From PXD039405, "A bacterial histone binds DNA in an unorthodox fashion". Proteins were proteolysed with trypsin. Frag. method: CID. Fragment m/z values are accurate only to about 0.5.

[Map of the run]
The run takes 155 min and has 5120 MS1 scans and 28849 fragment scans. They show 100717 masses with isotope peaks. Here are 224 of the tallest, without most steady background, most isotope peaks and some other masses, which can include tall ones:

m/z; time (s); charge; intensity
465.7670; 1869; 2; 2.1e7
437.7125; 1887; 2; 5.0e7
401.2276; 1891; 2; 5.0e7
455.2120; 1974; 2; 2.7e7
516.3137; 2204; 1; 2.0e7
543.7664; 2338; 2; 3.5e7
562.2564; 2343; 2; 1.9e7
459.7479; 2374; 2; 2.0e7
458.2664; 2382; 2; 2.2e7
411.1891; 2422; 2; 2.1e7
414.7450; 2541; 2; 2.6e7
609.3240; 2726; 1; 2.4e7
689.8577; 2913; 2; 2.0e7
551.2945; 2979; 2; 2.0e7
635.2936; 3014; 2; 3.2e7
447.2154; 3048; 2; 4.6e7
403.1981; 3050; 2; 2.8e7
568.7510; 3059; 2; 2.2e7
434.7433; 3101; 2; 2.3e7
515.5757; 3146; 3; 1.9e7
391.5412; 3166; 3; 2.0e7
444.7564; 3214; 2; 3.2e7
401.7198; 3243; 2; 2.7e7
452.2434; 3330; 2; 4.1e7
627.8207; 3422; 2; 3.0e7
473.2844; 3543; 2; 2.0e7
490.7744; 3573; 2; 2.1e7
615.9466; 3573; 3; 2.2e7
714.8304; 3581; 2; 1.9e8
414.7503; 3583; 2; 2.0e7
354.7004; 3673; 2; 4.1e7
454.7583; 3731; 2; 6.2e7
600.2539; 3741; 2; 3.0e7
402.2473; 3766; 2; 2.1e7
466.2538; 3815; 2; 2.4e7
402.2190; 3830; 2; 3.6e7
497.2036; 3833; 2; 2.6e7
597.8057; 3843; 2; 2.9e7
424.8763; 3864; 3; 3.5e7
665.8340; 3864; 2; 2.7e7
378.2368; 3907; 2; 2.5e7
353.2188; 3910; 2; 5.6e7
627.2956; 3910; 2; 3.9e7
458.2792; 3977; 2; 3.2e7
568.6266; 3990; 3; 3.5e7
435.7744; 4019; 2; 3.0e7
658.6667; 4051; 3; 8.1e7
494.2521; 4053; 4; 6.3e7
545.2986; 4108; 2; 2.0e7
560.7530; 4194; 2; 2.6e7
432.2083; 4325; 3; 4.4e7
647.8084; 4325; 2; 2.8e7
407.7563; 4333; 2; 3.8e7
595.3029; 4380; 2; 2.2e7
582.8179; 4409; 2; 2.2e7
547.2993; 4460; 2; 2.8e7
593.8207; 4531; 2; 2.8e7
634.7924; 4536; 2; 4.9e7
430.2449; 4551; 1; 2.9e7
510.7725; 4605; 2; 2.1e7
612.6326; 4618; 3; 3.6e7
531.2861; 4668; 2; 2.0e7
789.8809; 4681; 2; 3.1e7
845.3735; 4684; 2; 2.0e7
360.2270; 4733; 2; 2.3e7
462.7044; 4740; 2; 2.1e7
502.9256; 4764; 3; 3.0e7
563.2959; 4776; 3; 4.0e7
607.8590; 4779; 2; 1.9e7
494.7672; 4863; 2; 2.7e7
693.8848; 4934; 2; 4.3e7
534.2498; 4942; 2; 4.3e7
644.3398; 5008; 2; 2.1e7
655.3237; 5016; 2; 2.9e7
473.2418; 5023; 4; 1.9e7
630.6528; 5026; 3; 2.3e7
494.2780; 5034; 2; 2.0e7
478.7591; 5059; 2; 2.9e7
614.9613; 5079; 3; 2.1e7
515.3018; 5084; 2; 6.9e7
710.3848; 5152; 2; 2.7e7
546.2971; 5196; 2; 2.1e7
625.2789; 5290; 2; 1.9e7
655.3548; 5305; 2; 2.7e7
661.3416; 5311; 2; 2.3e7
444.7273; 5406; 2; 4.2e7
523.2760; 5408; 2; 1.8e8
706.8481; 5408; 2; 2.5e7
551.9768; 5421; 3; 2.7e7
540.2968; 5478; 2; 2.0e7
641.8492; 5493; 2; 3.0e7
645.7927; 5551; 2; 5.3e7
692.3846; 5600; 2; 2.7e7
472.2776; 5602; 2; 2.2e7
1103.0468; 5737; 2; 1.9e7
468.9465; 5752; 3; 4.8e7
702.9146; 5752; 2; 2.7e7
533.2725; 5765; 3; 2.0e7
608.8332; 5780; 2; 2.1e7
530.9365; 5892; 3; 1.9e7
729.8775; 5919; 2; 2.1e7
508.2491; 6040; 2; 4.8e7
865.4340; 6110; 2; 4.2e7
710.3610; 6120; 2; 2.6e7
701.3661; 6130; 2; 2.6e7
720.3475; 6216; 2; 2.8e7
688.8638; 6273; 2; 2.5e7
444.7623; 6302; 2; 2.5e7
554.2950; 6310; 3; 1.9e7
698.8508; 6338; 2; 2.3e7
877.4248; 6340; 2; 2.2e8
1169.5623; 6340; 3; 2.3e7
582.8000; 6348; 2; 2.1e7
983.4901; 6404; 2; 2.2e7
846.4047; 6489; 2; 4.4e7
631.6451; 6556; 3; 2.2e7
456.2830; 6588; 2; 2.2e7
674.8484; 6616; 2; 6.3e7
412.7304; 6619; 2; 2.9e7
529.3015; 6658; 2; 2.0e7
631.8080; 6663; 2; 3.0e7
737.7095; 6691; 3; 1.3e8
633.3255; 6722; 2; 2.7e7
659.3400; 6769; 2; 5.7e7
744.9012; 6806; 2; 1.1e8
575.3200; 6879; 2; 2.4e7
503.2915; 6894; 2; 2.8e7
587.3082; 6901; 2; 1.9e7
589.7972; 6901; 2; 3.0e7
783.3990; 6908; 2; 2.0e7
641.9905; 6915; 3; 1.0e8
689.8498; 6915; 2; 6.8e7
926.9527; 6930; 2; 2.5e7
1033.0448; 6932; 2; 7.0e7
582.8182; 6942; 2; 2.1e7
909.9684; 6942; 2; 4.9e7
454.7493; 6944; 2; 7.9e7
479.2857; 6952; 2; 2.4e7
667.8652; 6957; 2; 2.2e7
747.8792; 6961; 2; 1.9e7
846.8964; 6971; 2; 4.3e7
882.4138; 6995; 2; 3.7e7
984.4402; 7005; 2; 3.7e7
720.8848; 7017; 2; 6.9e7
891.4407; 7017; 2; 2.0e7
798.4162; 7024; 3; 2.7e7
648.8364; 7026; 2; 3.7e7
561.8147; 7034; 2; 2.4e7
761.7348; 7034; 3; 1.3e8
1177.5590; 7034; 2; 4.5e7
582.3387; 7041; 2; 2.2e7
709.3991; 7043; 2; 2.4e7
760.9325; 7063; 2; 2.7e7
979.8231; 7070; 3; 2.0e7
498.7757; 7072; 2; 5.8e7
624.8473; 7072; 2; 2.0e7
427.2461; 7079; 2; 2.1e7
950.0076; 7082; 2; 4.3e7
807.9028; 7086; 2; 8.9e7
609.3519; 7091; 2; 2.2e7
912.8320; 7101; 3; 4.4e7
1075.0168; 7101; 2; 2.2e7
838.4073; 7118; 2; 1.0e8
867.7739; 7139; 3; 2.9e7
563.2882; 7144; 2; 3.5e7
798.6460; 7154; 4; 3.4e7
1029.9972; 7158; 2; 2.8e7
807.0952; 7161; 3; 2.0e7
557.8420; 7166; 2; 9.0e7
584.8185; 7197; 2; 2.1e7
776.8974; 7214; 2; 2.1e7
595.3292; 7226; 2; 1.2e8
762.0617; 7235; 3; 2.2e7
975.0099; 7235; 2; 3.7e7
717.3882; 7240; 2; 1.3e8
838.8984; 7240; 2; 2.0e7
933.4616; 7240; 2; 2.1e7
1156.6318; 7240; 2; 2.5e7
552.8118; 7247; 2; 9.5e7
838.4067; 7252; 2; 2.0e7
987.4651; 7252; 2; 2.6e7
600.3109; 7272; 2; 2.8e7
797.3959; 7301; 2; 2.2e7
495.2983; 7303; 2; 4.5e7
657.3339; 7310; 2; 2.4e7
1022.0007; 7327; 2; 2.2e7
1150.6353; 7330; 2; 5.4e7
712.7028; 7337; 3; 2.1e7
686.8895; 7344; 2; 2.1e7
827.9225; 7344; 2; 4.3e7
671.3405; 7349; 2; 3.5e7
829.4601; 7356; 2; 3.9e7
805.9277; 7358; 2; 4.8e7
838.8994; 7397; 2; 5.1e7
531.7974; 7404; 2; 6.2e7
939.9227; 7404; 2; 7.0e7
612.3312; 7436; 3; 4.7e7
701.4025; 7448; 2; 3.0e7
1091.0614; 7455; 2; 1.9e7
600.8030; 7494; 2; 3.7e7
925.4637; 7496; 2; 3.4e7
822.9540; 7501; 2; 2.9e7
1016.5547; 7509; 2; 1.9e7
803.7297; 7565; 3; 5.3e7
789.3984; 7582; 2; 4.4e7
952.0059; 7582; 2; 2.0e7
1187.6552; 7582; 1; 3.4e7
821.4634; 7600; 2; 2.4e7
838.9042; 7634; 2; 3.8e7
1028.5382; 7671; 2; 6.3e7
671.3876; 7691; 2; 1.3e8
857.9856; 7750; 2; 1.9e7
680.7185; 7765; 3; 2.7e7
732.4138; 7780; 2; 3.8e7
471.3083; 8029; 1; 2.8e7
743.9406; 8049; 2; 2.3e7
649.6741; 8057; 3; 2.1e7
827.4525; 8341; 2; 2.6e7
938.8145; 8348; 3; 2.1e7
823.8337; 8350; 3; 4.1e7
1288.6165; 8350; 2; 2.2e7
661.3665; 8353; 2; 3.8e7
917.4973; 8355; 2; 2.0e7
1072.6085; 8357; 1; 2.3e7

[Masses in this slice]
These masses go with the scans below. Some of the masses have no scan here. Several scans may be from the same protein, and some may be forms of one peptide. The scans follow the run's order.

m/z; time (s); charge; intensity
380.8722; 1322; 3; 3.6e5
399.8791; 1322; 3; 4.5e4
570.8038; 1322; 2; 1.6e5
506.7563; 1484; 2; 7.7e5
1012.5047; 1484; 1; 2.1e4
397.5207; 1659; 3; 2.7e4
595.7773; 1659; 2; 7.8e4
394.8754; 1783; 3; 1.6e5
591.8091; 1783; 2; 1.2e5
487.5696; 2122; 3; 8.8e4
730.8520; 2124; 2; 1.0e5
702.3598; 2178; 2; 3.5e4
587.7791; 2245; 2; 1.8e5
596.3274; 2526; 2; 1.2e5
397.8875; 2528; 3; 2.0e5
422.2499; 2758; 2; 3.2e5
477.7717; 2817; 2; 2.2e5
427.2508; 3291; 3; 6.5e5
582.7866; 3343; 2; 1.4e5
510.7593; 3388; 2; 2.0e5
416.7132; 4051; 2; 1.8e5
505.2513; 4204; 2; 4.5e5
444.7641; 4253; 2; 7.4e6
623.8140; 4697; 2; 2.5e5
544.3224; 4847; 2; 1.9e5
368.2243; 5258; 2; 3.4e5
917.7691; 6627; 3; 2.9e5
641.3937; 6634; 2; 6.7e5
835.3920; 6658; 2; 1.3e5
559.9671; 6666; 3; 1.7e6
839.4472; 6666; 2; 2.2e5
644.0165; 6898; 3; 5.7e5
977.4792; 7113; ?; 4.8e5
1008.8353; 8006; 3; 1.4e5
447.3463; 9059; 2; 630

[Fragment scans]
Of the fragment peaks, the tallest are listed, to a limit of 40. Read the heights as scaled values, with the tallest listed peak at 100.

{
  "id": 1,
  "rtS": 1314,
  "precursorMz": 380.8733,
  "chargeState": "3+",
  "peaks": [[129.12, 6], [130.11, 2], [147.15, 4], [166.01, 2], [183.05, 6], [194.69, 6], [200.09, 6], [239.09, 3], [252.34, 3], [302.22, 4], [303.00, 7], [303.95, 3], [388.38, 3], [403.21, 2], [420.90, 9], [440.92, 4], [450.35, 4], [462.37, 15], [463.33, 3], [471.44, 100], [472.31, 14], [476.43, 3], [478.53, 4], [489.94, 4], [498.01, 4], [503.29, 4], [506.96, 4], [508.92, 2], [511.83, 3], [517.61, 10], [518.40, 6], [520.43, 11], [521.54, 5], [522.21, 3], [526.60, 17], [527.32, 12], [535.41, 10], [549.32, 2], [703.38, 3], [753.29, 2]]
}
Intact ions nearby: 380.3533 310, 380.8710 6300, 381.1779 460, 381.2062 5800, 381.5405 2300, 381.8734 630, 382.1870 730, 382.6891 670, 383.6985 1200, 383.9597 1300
Interpreted peaks:
147.15: y1+ +K
388.38: y3+ +LK
503.29: y4+ +D
703.38: y6+ +AE
420.90: y7++ +H
471.44: y8++ +T
535.41: y9++ +Q
200.09: b2+ +AQ
753.29: b7+
462.37: y8-H2O++
183.05: b2-NH3+
526.60: y9-H2O++ or y9-NH3++
Candidate sequences: {"AQTHAEDLKK": 0.99}

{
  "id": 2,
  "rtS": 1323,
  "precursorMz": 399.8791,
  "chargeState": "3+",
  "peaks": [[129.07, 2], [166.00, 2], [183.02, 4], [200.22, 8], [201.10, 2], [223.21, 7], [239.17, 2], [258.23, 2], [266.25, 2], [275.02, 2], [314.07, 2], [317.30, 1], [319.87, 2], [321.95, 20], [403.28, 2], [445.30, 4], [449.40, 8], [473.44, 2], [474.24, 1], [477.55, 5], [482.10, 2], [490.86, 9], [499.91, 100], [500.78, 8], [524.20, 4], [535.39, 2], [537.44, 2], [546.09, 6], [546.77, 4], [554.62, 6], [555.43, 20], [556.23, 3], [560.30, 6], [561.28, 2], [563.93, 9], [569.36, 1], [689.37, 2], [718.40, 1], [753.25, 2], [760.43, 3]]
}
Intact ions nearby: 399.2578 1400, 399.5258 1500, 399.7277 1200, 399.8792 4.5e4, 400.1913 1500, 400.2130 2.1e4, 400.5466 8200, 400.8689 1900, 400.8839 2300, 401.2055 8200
Relative to scan 1, the neutral mass is about 57.02 Da heavier. Shared peaks include that scan's b2+ and b7+. Moved by the same mass, divided by the ion's charge: scan 1's y3+ to 445.30, y4+ to 560.30, y6+ to 760.43, y7++ to 449.40, y8++ to 499.91.
Interpreted peaks:
445.30: y3+ +LK(cam)K
223.21: y3++
560.30: y4+ +D
689.37: y5+ +E
760.43: y6+ +A
449.40: y7++ +H
499.91: y8++ +T
563.93: y9++ +Q
200.22: b2+ +AQ
753.25: b7+
490.86: y8-H2O++
183.02: b2-NH3+
561.28: y4+ isotope
Candidate sequences: {"AQTHAEDLK(cam)K": 0.65, "none of these": 0.35}

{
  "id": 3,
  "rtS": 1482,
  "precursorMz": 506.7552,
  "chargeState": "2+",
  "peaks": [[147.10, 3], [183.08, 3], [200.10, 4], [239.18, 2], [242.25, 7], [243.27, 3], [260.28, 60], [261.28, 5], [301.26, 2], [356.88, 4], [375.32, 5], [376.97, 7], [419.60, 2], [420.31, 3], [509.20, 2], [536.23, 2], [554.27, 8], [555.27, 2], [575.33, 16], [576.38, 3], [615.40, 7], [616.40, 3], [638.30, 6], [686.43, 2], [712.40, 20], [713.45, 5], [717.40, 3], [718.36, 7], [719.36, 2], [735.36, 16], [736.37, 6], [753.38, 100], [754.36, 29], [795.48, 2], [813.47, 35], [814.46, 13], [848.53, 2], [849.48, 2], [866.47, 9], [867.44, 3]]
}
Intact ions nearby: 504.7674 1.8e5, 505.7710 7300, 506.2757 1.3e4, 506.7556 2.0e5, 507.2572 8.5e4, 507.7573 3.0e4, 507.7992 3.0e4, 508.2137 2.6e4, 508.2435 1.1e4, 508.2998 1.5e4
Compared with scan 1, the neutral mass is about 128.10 Da lighter. The peaks in common include scan 1's b2+, b7+ and y1+. Shifted by that mass, divided by the ion's charge: scan 1's y3+ to 260.28 (y2+ here), y4+ to 375.32 (y3+ here), y6+ to 575.33 (y5+ here), y7++ to 356.88 (y6++ here).
Interpreted peaks:
147.10: y1+ +K
260.28: y2+ +L
375.32: y3+ +D
575.33: y5+ +AE
712.40: y6+ +H
356.88: y6++
813.47: y7+ +T
200.10: b2+ +AQ
301.26: b3+ +T
509.20: b5+ +HA
638.30: b6+ +E
753.38: b7+ +D
866.47: b8+ +L
242.25: y2-H2O+
795.48: y7-H2O+
183.08: b2-NH3+
420.31: b4-H2O+
735.36: b7-H2O+
848.53: b8-H2O+
576.38: y5+ isotope
713.45: y6+ isotope
754.36: b7+ isotope
814.46: y7+ isotope
867.44: b8+ isotope
Candidate sequences: {"AQTHAEDLK": 0.99}

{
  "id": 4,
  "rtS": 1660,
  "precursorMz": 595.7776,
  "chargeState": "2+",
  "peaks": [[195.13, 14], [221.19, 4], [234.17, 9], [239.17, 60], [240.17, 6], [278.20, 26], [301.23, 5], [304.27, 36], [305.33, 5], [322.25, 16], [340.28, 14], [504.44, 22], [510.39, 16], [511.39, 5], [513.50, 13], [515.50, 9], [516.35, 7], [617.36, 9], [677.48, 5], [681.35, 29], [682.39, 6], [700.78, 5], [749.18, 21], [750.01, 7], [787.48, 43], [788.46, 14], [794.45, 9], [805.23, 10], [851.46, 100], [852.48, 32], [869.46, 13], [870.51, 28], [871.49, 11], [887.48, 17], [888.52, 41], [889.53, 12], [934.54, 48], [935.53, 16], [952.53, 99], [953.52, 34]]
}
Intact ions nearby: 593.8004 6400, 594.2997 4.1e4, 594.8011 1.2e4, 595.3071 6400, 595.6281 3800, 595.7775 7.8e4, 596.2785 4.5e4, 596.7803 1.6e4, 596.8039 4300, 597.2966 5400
Interpreted peaks:
304.27: y2+ +ER
681.35: y5+ +TM(ox)E
794.45: y6+ +I
851.46: y7+ +G
952.53: y8+ +T
239.17: b2+ +TH
340.28: b3+ +T
510.39: b5+ +GI
887.48: b8+ +TM(ox)E
221.19: b2-H2O+
322.25: b3-H2O+
869.46: b8-H2O+
511.39: b5+ isotope
682.39: y5+ isotope
852.48: y7+ isotope
953.52: y8+ isotope
Candidate sequences: {"THTGITM(ox)EER": 0.99}

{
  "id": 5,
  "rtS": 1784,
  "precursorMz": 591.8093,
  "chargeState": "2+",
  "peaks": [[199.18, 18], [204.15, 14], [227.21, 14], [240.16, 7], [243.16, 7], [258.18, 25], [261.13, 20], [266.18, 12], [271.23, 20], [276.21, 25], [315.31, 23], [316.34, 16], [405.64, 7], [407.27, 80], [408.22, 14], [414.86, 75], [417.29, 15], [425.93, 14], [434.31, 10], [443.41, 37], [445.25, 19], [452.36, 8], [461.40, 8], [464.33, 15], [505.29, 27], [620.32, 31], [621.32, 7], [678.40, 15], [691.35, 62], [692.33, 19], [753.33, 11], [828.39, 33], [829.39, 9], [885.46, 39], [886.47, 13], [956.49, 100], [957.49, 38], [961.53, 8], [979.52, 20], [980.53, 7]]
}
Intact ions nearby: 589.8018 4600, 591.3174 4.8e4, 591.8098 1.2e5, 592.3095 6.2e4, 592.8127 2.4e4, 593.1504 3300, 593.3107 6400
Interpreted peaks:
204.15: y2+ +GK
434.31: y4+ +TE
505.29: y5+ +A
620.32: y6+ +D
691.35: y7+ +A
828.39: y8+ +H
414.86: y8++
885.46: y9+ +G
443.41: y9++
956.49: y10+ +A
227.21: b2+ +II
678.40: b7+
425.93: b9++ +AT
979.52: b10+ +E
405.64: y8-H2O++
961.53: b10-H2O+
199.18: a2+
464.33: a5+
621.32: y6+ isotope
692.33: y7+ isotope
829.39: y8+ isotope
886.47: y9+ isotope
957.49: y10+ isotope
980.53: b10+ isotope
Candidate sequences: {"IIAGHADATEGK": 0.99}

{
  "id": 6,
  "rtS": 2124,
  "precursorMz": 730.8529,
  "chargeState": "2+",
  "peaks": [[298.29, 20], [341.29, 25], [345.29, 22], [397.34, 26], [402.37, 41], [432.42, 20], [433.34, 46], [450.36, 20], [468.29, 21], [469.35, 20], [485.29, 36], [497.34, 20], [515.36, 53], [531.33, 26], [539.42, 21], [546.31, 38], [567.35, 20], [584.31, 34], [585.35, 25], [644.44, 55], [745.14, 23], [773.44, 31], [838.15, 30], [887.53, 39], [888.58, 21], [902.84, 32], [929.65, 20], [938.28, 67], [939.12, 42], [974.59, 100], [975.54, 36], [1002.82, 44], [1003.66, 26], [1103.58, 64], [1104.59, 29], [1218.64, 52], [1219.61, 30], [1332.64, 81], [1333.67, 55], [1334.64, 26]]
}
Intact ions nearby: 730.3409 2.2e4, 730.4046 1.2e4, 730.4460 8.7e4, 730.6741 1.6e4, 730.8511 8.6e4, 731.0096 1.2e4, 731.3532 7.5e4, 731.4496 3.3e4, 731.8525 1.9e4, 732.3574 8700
Interpreted peaks:
402.37: y3+ +VQR
515.36: y4+ +I
644.44: y5+ +E
773.44: y6+ +E
887.53: y7+ +N
974.59: y8+ +S
1103.58: y9+ +E
1218.64: y10+ +D
1332.64: y11+ +N
497.34: y4-H2O+
341.29: b3-NH3+
546.31: a5+
888.58: y7+ isotope
975.54: y8+ isotope
1104.59: y9+ isotope
1219.61: y10+ isotope
1333.67: y11+ isotope
Candidate sequences: {"KNDESNEEIVQR": 0.99}

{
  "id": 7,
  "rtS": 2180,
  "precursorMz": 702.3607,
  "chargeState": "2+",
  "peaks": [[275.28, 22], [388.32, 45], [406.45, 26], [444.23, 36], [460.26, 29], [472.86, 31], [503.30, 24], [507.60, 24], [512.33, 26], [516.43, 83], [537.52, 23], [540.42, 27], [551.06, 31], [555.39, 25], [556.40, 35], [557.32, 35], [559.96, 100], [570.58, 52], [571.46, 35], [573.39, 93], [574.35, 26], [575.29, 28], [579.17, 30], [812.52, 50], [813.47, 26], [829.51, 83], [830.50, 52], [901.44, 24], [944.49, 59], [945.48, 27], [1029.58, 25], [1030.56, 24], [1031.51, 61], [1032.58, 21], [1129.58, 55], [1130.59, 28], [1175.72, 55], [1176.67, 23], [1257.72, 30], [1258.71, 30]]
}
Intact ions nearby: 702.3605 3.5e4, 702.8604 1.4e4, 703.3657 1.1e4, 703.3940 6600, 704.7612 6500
Interpreted peaks:
275.28: y2+ +QK
388.32: y3+ +L
573.39: y4+ +K(cam)
829.51: y6+ +QQ
944.49: y7+ +D
472.86: y7++
1031.51: y8+ +S
516.43: y8++
559.96: y9++ +S
1175.72: y10+ +G
460.26: b5+
575.29: b6+ +D
1129.58: b10+
1257.72: b11+ +Q
555.39: y4-H2O+
556.40: y4-NH3+ or b10-H2O++
574.35: y4+ isotope
830.50: y6+ isotope
945.48: y7+ isotope
1032.58: y8+ isotope
1130.59: b10+ isotope
1176.67: y10+ isotope
1258.71: b11+ isotope
Candidate sequences: {"DLGSSDQQK(cam)LQK": 0.90}

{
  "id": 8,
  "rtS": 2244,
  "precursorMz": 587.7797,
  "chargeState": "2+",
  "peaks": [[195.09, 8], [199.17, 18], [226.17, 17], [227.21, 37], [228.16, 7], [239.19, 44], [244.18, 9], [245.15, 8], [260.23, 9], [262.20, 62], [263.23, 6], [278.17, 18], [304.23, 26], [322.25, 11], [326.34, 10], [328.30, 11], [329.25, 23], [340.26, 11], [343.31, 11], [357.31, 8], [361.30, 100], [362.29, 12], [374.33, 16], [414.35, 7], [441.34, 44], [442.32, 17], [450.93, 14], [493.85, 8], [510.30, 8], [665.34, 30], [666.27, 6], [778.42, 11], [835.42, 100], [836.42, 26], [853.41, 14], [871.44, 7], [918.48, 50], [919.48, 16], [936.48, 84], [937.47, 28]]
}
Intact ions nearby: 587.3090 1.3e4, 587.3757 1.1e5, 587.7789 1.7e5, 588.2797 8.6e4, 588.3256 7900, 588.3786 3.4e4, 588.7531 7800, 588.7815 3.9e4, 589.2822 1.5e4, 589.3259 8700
Relative to scan 4, this peptide measures about 16.00 Da lighter. The peaks in common include scan 4's b2+, b3+, b5+ and y2+. Shifted by that mass: scan 4's b8+ to 871.44, y5+ to 665.34, y6+ to 778.42, y7+ to 835.42, y8+ to 936.48.
Interpreted peaks:
304.23: y2+ +ER
665.34: y5+ +TME
778.42: y6+ +I
835.42: y7+ +G
936.48: y8+ +T
239.19: b2+ +TH
340.26: b3+ +T
510.30: b5+ +GI
871.44: b8+ +TME
322.25: b3-H2O+
853.41: b8-H2O+
666.27: y5+ isotope
836.42: y7+ isotope
937.47: y8+ isotope
Candidate sequences: {"THTGITMEER": 0.99}

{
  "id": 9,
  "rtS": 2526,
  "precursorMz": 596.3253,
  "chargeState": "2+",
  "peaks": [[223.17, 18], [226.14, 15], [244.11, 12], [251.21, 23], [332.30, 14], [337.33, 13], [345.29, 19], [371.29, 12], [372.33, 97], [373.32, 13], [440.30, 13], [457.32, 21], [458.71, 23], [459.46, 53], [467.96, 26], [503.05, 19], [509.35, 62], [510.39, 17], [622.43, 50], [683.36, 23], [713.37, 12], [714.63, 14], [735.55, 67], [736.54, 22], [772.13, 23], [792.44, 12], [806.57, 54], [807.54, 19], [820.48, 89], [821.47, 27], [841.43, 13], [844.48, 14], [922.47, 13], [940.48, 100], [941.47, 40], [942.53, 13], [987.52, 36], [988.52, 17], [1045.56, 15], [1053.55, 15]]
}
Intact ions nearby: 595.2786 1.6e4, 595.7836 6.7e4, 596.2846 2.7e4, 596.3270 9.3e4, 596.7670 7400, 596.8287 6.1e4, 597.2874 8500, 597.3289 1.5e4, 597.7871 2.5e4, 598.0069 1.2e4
Interpreted peaks:
372.33: y3+ +PQK
509.35: y4+ +H
622.43: y5+ +L
735.55: y6+ +L
806.57: y7+ +A
467.96: y8++ +Q
457.32: b5+
683.36: b7+ +LL
820.48: b8+ +H
459.46: b9++ +P
1045.56: b10+ +Q
440.30: b5-NH3+
373.32: y3+ isotope
510.39: y4+ isotope
736.54: y6+ isotope
807.54: y7+ isotope
821.47: b8+ isotope
Candidate sequences: {"AADQALLHPQK": 0.99}

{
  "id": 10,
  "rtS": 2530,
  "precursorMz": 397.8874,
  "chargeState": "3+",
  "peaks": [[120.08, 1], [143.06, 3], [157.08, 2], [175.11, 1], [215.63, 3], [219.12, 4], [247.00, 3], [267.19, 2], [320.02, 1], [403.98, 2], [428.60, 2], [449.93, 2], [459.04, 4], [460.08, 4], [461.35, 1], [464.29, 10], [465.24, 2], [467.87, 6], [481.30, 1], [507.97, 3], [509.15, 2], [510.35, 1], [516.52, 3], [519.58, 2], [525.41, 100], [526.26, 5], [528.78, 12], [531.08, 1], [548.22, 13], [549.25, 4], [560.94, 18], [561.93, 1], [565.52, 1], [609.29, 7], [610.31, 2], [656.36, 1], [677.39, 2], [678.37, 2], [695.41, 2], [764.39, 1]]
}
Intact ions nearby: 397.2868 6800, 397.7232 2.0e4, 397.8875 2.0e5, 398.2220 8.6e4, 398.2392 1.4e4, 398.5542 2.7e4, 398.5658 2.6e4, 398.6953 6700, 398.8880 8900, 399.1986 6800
Interpreted peaks:
403.98: y7++
467.87: y8++ +Q
525.41: y9++ +D
560.94: y10++ +A
143.06: b2+ +AA
Candidate sequences: {"AADQALLHPQK": 0.99}

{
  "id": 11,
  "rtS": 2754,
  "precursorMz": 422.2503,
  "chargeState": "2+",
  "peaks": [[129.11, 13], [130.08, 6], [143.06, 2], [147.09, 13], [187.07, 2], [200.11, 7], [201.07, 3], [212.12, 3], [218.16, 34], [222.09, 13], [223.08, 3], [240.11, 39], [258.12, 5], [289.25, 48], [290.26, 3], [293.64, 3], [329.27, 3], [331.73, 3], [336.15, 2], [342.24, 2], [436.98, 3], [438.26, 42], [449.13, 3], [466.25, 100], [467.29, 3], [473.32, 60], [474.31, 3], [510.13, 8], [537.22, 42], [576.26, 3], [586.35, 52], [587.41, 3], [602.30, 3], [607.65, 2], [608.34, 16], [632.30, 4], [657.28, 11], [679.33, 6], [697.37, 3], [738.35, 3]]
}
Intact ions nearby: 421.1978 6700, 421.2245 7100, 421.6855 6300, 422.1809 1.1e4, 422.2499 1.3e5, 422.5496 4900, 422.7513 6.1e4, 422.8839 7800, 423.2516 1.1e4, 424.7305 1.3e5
Interpreted peaks:
147.09: y1+ +K
218.16: y2+ +A
289.25: y3+ +A
473.32: y5+ +IA
586.35: y6+ +L
258.12: b2+ +EQ
697.37: b7+
129.11: y1-H2O+
200.11: y2-H2O+
342.24: y4-H2O+
240.11: b2-H2O+
466.25: b4-H2O+
537.22: b5-H2O+
608.34: b6-H2O+
679.33: b7-H2O+
474.31: y5+ isotope
587.41: y6+ isotope
Candidate sequences: {"EQLIAAAK": 0.98}

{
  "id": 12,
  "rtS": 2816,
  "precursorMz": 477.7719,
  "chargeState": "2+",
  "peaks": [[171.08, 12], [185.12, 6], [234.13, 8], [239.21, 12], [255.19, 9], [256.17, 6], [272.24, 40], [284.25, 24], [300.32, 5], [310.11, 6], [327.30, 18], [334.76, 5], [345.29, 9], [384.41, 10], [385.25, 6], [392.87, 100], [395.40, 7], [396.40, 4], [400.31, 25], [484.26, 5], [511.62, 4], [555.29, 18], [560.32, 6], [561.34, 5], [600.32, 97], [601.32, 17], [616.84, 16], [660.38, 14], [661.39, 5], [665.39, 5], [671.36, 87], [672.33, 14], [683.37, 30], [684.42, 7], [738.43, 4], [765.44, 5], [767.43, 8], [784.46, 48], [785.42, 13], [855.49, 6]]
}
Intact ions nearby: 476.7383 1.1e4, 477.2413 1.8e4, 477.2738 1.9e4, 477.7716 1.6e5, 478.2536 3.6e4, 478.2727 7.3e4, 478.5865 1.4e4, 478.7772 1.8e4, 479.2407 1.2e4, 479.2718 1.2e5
Interpreted peaks:
272.24: y2+ +PR
400.31: y3+ +Q
600.32: y5+ +EA
671.36: y6+ +A
784.46: y7+ +L
392.87: y7++
855.49: y8+ +A
171.08: b2+ +VA
284.25: b3+ +L
484.26: b5+ +AE
555.29: b6+ +A
683.37: b7+ +Q
255.19: y2-NH3+
767.43: y7-NH3+
665.39: b7-H2O+
327.30: a4+ or y6-H2O++
601.32: y5+ isotope
672.33: y6+ isotope
684.42: b7+ isotope
785.42: y7+ isotope
Candidate sequences: {"VALAEAQPR": 0.99}

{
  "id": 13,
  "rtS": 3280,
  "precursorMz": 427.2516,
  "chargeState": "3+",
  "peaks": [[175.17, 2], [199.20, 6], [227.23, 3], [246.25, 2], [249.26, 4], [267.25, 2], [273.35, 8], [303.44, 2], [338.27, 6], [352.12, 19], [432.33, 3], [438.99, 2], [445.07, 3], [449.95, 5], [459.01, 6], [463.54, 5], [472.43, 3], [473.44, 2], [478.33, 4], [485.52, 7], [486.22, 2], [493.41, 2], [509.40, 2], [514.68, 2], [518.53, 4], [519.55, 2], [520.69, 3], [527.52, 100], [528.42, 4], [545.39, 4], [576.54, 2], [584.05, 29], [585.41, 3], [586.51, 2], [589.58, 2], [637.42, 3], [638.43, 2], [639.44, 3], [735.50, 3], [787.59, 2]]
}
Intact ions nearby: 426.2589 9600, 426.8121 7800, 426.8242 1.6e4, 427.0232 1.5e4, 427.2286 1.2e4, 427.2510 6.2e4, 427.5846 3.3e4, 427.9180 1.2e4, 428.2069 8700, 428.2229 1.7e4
Interpreted peaks:
432.33: y3+ +ERK
545.39: y4+ +L
787.59: y6+ +LE
459.01: y7++ +E
527.52: y8++ +H
352.12: y8+++
584.05: y9++ +L
227.23: b2+ +IL
493.41: b4+ +HE
735.50: b6+ +LE
199.20: a2+
Candidate sequences: {"ILHELELERK": 0.99}

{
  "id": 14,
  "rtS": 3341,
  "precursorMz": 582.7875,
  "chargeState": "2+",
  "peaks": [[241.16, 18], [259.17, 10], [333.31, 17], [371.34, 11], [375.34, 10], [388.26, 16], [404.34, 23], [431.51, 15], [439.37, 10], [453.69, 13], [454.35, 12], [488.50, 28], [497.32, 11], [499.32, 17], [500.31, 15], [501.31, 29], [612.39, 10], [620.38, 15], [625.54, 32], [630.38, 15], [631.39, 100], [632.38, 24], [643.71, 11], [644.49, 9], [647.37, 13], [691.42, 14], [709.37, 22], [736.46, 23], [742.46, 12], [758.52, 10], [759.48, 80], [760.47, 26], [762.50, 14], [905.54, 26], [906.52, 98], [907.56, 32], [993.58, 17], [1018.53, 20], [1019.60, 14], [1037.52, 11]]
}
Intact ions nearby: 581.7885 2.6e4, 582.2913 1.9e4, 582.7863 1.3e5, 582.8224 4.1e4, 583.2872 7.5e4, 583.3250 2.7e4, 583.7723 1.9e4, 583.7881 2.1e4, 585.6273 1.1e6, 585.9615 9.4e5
Interpreted peaks:
333.31: y3+ +GEK
404.34: y4+ +A
631.39: y6+ +IN
759.48: y7+ +Q
906.52: y8+ +F
993.58: y9+ +S
497.32: y9++
259.17: b3+ +NGS
647.37: b6+ +FQI
1018.53: b10+
501.31: y5-NH3+
742.46: y7-NH3+
241.16: b3-H2O+
388.26: b4-H2O+
630.38: b6-NH3+
632.38: y6+ isotope
760.47: y7+ isotope
907.56: y8+ isotope
1019.60: b10+ isotope
Candidate sequences: {"NGSFQINAGEK": 0.99}

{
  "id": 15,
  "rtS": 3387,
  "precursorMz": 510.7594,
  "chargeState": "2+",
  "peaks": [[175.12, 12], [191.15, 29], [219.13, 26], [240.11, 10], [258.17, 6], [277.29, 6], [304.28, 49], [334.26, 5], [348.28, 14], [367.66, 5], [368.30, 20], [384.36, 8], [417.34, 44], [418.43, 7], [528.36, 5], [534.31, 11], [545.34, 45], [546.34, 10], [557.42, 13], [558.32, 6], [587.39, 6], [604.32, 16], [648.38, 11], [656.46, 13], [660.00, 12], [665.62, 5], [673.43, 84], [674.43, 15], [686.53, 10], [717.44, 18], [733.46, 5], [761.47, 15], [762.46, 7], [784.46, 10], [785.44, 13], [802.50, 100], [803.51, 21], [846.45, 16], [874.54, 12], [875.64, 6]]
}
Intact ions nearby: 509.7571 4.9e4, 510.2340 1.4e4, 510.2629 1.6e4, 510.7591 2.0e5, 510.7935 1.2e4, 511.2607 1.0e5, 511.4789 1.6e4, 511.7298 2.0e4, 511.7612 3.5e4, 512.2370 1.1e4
Interpreted peaks:
175.12: y1+ +R
304.28: y2+ +E
417.34: y3+ +L
545.34: y4+ +Q
673.43: y5+ +Q
802.50: y6+ +E
219.13: b2+ +AF
348.28: b3+ +E
604.32: b5+ +QQ
717.44: b6+ +L
846.45: b7+ +E
528.36: y4-NH3+
656.46: y5-NH3+
784.46: y6-H2O+
785.44: y6-NH3+
587.39: b5-NH3+
191.15: a2+
418.43: y3+ isotope
546.34: y4+ isotope
674.43: y5+ isotope
803.51: y6+ isotope
Candidate sequences: {"AFEQQLER": 0.99}

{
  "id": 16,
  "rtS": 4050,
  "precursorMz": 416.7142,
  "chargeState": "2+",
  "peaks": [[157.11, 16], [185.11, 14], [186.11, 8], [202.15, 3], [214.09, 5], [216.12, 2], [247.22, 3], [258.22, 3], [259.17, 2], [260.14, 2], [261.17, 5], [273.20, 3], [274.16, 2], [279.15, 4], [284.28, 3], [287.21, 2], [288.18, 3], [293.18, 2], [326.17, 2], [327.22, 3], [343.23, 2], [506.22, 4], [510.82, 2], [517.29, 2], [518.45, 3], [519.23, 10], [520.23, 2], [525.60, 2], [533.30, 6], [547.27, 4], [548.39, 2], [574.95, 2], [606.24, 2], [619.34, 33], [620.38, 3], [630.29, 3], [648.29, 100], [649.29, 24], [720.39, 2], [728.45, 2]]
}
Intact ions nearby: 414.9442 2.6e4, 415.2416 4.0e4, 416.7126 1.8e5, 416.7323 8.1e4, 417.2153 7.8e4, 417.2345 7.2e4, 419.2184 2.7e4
Interpreted peaks:
519.23: y4+
648.29: y5+ +E
185.11: b2+ +AI
630.29: y5-H2O+
157.11: a2+
520.23: y4+ isotope
649.29: y5+ isotope
Candidate sequences: {"AIEDAWK": 0.65, "none of these": 0.35}

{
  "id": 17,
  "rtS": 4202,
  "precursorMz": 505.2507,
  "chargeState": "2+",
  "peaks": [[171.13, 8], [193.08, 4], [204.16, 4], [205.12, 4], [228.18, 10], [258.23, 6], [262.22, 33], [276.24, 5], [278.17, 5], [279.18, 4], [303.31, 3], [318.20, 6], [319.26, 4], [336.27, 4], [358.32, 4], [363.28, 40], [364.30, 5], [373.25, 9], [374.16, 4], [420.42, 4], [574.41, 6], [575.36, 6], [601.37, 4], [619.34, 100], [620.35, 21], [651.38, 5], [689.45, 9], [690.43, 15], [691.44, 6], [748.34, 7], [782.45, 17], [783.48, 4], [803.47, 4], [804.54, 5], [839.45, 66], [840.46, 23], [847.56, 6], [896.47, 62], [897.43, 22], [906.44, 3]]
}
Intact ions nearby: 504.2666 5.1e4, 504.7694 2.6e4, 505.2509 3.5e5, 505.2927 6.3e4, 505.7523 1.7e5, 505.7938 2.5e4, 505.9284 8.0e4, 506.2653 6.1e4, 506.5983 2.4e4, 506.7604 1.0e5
Interpreted peaks:
262.22: y2+ +SR
619.34: y5+ +DLE
782.45: y6+ +Y
839.45: y7+ +G
420.42: y7++
896.47: y8+ +G
171.13: b2+ +LG
228.18: b3+ +G
748.34: b7+
363.28: a4+
373.25: b4-H2O+ or y3-H2O+
620.35: y5+ isotope
783.48: y6+ isotope
840.46: y7+ isotope
897.43: y8+ isotope
Candidate sequences: {"LGGYDLESR": 0.99}

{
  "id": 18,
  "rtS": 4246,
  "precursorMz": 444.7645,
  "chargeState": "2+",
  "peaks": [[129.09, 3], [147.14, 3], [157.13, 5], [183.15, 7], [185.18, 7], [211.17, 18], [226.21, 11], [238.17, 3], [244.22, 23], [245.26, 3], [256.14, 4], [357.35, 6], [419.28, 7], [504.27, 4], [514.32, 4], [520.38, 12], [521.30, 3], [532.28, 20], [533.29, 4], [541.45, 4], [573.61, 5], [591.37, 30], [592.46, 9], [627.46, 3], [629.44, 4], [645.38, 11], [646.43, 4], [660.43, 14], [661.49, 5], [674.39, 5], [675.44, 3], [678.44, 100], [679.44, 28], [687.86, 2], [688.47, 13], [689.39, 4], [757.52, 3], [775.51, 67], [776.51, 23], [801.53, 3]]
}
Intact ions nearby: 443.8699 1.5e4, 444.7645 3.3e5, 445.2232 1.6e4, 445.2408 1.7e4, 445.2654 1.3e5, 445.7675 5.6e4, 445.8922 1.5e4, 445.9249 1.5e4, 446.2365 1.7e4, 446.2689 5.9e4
Interpreted peaks:
147.14: y1+ +K
244.22: y2+ +P
357.35: y3+ +I
520.38: y4+ +Y
591.37: y5+ +A
678.44: y6+ +S
775.51: y7+ +P
211.17: b2+ +IP
532.28: b5+ +SAY
645.38: b6+ +I
129.09: y1-H2O+
226.21: y2-H2O+
660.43: y6-H2O+
757.52: y7-H2O+
514.32: b5-H2O+
627.46: b6-H2O+
183.15: a2+
521.30: y4+ isotope
533.29: b5+ isotope
592.46: y5+ isotope
646.43: b6+ isotope
679.44: y6+ isotope
776.51: y7+ isotope
Candidate sequences: {"IPSAYIPK": 0.99}

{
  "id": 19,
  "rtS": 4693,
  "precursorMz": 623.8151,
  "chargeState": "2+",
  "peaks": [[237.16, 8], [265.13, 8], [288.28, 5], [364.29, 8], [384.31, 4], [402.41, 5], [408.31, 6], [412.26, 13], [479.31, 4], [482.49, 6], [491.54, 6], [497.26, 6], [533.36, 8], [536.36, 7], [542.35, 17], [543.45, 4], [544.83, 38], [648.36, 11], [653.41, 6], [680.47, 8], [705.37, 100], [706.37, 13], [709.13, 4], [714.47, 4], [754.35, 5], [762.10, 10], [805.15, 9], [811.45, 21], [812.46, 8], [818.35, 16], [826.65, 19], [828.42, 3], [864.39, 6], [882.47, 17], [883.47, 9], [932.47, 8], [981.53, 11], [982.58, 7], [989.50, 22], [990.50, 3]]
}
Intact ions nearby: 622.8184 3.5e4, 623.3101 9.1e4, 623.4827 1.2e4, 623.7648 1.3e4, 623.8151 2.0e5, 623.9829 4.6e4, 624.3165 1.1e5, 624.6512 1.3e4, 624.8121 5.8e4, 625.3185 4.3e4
Interpreted peaks:
402.41: y3+ +QVR
533.36: y4+ +M
648.36: y5+ +D
705.37: y6+ +G
818.35: y7+ +I
932.47: y8+ +N
989.50: y9+ +G
544.83: y10++ +V
542.35: b6+
714.47: b8+ +GD
384.31: y3-H2O+
412.26: b5-NH3+
828.42: b9-NH3+
543.45: b6+ isotope
706.37: y6+ isotope
990.50: y9+ isotope
Candidate sequences: {"SAVGNIGDMQVR": 0.99}

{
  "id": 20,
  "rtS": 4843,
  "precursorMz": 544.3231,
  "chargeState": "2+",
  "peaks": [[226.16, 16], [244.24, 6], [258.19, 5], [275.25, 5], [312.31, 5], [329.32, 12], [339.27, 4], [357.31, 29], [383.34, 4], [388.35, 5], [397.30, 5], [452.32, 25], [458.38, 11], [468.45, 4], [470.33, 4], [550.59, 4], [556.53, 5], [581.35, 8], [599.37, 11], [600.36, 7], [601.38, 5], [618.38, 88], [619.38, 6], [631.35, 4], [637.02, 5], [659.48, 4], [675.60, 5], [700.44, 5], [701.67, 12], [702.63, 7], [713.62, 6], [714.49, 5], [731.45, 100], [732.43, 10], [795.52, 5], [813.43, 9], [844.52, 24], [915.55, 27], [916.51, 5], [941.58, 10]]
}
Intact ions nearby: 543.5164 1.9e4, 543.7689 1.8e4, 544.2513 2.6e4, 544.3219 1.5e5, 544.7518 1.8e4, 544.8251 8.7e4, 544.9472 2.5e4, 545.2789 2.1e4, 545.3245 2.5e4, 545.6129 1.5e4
Interpreted peaks:
275.25: y2+ +QK
388.35: y3+ +L
618.38: y5+ +ET
731.45: y6+ +I
844.52: y7+ +L
915.55: y8+ +A
458.38: y8++
244.24: b3+ +ATA
357.31: b4+ +L
470.33: b5+ +I
599.37: b6+ +E
700.44: b7+ +T
813.43: b8+ +L
941.58: b9+ +Q
258.19: y2-NH3+
226.16: b3-H2O+
339.27: b4-H2O+
452.32: b5-H2O+
581.35: b6-H2O+
795.52: b8-H2O+
329.32: a4+
619.38: y5+ isotope
732.43: y6+ isotope
916.51: y8+ isotope
Candidate sequences: {"ATALIETLQK": 0.99}

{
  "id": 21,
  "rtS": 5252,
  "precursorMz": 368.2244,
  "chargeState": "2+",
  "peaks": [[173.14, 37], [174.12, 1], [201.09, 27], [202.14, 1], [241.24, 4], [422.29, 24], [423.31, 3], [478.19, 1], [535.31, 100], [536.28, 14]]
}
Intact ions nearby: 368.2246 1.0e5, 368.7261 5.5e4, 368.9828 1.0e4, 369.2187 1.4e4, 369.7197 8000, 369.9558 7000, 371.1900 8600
Interpreted peaks:
422.29: y4+
535.31: y5+ +L
201.09: b2+ +SL
173.14: a2+
423.31: y4+ isotope
536.28: y5+ isotope
Candidate sequences: {"SLLGAFK": 0.65, "none of these": 0.35}

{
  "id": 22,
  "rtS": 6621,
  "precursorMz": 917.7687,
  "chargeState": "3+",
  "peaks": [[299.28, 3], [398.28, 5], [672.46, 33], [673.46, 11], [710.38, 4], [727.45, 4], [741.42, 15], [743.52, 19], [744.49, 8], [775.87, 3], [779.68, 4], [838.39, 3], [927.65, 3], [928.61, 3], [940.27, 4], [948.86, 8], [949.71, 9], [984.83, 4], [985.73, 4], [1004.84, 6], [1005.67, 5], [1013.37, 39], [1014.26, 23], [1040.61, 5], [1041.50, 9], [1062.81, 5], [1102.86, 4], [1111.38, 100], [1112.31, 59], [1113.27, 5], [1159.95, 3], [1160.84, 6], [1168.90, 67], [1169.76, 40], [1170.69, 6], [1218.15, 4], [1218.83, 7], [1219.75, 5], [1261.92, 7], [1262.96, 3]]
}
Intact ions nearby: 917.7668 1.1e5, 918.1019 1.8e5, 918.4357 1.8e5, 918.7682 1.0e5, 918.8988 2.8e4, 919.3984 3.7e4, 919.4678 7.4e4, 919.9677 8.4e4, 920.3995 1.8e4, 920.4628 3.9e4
Interpreted peaks: nothing assigned
Candidate sequences: not identified

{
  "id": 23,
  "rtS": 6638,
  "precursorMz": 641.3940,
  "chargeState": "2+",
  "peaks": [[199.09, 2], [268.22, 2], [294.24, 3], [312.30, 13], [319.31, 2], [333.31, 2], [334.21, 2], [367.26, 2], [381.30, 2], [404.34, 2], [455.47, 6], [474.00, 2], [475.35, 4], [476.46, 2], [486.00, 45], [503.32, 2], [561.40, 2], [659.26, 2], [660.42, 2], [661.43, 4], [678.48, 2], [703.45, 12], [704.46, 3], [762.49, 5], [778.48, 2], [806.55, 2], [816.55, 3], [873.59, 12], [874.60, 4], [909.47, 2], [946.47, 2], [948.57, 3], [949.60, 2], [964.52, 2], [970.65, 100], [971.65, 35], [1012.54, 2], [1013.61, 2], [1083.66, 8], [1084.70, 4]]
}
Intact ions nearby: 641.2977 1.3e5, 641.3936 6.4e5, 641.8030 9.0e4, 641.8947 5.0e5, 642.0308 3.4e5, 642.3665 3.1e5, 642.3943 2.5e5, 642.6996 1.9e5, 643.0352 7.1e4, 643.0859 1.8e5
Interpreted peaks:
404.34: y4+
503.32: y5+ +V
703.45: y7+ +VT
816.55: y8+ +L
873.59: y9+ +G
970.65: y10+ +P
486.00: y10++
1083.66: y11+ +L
312.30: b3+ +TPL
678.48: b7+
294.24: b3-H2O+
561.40: b6-H2O+
661.43: b7-NH3+
762.49: b8-NH3+
704.46: y7+ isotope
874.60: y9+ isotope
971.65: y10+ isotope
1084.70: y11+ isotope
Candidate sequences: {"TPLPGLVTVASVK": 0.99}

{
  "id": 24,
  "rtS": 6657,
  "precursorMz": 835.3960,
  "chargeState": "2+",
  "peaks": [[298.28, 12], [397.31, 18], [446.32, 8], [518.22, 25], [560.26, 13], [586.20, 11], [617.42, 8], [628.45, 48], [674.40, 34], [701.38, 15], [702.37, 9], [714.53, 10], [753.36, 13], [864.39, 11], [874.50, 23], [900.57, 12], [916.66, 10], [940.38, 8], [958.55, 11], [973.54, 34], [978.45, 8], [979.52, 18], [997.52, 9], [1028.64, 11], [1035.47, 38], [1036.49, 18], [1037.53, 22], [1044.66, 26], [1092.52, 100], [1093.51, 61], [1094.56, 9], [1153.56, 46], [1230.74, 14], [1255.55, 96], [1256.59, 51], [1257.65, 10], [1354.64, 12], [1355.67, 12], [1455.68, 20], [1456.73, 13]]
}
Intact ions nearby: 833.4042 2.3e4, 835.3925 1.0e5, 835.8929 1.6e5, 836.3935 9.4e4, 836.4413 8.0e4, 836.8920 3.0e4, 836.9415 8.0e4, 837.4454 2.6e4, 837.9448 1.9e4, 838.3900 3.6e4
Interpreted peaks:
586.20: y4+
701.38: y5+ +D
864.39: y6+ +Y
978.45: y7+ +N
1035.47: y8+ +G
518.22: y8++
1092.52: y9+ +G
1255.55: y10+ +Y
628.45: y10++
1354.64: y11+ +V
1455.68: y12+ +T
298.28: b3-H2O+
397.31: b4-H2O+
560.26: b5-H2O+
617.42: b6-H2O+
674.40: b7-H2O+
702.37: y5+ isotope
1036.49: y8+ isotope
1093.51: y9+ isotope
1256.59: y10+ isotope
1355.67: y11+ isotope
1456.73: y12+ isotope
Candidate sequences: {"TITVYGGNYDFYEK": 0.99}

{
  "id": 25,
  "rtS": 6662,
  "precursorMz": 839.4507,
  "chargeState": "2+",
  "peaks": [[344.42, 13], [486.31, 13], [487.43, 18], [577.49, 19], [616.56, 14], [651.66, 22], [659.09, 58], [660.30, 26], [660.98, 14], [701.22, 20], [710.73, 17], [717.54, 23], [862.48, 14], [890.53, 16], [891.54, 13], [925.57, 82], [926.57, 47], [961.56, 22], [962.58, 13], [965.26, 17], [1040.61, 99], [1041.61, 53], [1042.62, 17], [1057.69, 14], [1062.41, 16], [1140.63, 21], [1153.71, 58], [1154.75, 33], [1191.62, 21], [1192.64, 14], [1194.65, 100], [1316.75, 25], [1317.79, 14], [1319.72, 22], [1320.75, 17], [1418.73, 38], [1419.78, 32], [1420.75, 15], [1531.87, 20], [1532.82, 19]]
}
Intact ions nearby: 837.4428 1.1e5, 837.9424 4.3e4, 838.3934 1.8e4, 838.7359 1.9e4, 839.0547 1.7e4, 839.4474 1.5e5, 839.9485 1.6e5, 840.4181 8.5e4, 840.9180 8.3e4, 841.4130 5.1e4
Interpreted peaks:
487.43: y4+
616.56: y5+ +E
717.54: y6+ +T
925.57: y8+ +HA
1040.61: y9+ +D
1153.71: y10+ +L
577.49: y10++
1316.75: y11+ +Y
659.09: y11++
890.53: b7+
961.56: b8+ +A
1191.62: b10+ +TE
1319.72: b11+ +Q
1418.73: b12+ +V
1531.87: b13+ +L
344.42: b3-H2O+
862.48: a7+
926.57: y8+ isotope
962.58: b8+ isotope
1041.61: y9+ isotope
1154.75: y10+ isotope
1192.64: b10+ isotope
1317.79: y11+ isotope
1320.75: b11+ isotope
1419.78: b12+ isotope
1532.82: b13+ isotope
Candidate sequences: {"LTFYLDHATEQVLK": 0.99}

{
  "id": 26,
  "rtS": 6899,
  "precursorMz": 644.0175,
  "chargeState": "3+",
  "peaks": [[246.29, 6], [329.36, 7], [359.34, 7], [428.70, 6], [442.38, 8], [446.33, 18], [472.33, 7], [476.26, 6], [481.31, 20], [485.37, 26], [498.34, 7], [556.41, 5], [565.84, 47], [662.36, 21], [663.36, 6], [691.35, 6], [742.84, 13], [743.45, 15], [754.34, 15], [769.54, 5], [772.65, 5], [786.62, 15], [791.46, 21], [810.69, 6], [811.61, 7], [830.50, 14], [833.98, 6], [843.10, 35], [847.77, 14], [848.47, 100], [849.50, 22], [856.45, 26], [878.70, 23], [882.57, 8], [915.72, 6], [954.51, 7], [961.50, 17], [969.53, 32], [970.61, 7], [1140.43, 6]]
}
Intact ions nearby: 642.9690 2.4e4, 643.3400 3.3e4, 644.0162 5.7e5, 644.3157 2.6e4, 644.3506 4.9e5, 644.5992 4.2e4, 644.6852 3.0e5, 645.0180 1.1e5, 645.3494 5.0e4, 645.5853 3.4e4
Interpreted peaks:
246.29: y2+ +AR
359.34: y3+ +L
446.33: y4+ +S
662.36: y6+ +SE
791.46: y7+ +E
848.47: y8+ +G
961.50: y9+ +L
481.31: y9++
329.36: b3+ +SLK
743.45: b7+
856.45: b8+ +L
428.70: b8++
969.53: b9+ +I
485.37: b9++
742.84: b14++
786.62: b15++ +S
843.10: b16++ +L
878.70: b17++ +A
830.50: y8-H2O+
472.33: y9-H2O++
476.26: b9-H2O++
833.98: b16-H2O++
663.36: y6+ isotope
849.50: y8+ isotope
970.61: b9+ isotope
Candidate sequences: {"SLKPEGMLILGESESLAR": 0.95}

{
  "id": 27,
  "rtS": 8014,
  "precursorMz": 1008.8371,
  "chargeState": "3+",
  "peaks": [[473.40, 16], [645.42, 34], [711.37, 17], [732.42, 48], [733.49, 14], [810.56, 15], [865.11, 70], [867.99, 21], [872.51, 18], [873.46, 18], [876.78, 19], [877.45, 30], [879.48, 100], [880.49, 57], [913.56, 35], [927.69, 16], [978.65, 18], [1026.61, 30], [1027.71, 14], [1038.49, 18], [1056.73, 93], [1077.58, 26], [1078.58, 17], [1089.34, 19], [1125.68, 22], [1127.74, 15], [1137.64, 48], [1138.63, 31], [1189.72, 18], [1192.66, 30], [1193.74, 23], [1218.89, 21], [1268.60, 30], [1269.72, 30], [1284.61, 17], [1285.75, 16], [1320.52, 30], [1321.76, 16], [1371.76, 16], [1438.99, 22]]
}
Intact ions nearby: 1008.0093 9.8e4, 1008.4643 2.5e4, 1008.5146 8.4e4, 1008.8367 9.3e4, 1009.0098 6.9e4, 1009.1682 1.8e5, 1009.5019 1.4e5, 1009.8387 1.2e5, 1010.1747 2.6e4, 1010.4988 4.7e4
Interpreted peaks: nothing assigned
Candidate sequences: no peptide assigned

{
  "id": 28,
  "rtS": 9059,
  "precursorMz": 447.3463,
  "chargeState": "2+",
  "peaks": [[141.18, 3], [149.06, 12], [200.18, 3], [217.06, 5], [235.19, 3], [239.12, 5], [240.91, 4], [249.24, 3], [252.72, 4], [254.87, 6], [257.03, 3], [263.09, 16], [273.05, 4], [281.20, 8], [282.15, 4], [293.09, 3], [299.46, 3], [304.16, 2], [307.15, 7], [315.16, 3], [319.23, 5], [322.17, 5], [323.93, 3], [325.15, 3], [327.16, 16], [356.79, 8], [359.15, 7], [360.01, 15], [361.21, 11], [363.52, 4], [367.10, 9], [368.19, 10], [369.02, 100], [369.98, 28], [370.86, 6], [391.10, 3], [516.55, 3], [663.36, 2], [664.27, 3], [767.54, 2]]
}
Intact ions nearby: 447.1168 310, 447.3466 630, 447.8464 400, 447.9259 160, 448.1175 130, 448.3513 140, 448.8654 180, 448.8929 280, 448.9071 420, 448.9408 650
Interpreted peaks: nothing assigned
Candidate sequences: not identified

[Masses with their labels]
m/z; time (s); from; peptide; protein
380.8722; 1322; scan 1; AQTHAEDLKK; atpF
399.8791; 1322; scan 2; AQTHAEDLK(cam)K (uncertain); atpF, if the peptide is right
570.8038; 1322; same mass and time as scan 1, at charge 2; AQTHAEDLKK; atpF
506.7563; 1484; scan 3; AQTHAEDLK; atpF
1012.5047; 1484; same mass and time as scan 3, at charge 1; AQTHAEDLK; atpF
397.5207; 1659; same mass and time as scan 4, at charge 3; THTGITM(ox)EER; cheR
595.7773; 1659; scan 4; THTGITM(ox)EER; cheR
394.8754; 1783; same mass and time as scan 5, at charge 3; IIAGHADATEGK; ABC transporter, ATP-binding protein (Q6MN48)
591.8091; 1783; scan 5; IIAGHADATEGK; ABC transporter, ATP-binding protein (Q6MN48)
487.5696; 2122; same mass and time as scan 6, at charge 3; KNDESNEEIVQR; Uncharacterized protein (Q6MJK9)
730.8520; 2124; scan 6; KNDESNEEIVQR; Uncharacterized protein (Q6MJK9)
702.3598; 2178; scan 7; DLGSSDQQK(cam)LQK; atpF
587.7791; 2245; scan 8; THTGITMEER; cheR
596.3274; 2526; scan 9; AADQALLHPQK; Uncharacterized protein (Q6MJK9)
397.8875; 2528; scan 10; AADQALLHPQK; Uncharacterized protein (Q6MJK9)
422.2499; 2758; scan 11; EQLIAAAK; ABC transporter, ATP-binding protein (Q6MN48)
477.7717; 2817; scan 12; VALAEAQPR; Uncharacterized protein (Q6MJK9)
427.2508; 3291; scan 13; ILHELELERK; rbfA
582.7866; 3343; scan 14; NGSFQINAGEK; ABC transporter, ATP-binding protein (Q6MN48)
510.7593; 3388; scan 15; AFEQQLER; Poly A polymerase (Q6MM27)
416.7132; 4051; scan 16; AIEDAWK (uncertain); Poly A polymerase (Q6MM27), if the peptide is right
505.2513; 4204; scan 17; LGGYDLESR; ABC transporter, ATP-binding protein (Q6MN48)
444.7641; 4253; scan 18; IPSAYIPK; hua
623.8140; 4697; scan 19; SAVGNIGDMQVR; ABC transporter, ATP-binding protein (Q6MN48)
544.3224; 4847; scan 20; ATALIETLQK; Uncharacterized protein (Q6MRI4)
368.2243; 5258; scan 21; SLLGAFK (uncertain); ABC transporter, ATP-binding protein (Q6MN48), if the peptide is right
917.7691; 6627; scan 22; unlabelled; -
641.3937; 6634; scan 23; TPLPGLVTVASVK; rbfA
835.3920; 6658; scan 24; TITVYGGNYDFYEK; ABC transporter, ATP-binding protein (Q6MN48)
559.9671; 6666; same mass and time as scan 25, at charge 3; LTFYLDHATEQVLK; rbfA
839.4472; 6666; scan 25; LTFYLDHATEQVLK; rbfA
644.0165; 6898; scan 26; SLKPEGMLILGESESLAR; cheR
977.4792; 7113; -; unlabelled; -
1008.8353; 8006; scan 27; unlabelled; -
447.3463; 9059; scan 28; unlabelled; -

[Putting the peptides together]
- Scans 1, 3 and 7: 3 peptides of ATP synthase subunit b (atpF, Q6MGM3). These scans cover residues 107-116 and 167-178 of its 186 residues. Scan 2 may belong here too.
- Scans 4, 8 and 26: 2 peptides of protein-glutamate O-methyltransferase (cheR, Q6MJE8). These scans cover residues 22-31 and 241-258 of its 274 residues.
- Scans 5, 11, 14, 17, 19 and 24: 6 peptides of ABC transporter, ATP-binding protein (Bd1414, Q6MN48). These scans cover residues 19-29, 87-98, 133-141, 236-249, 256-263 and 375-386 of its 543 residues. Scan 21 may belong here too.
- Scans 6, 9, 10 and 12: 3 peptides of Uncharacterized protein (Bd2766, Q6MJK9). These scans cover residues 51-62, 106-114 and 166-176 of its 234 residues.
- Scans 13, 23 and 25: 3 peptides of Ribosome-binding factor A (rbfA, Q6MMS5). These scans cover residues 31-43, 94-107 and 111-120 of its 134 residues.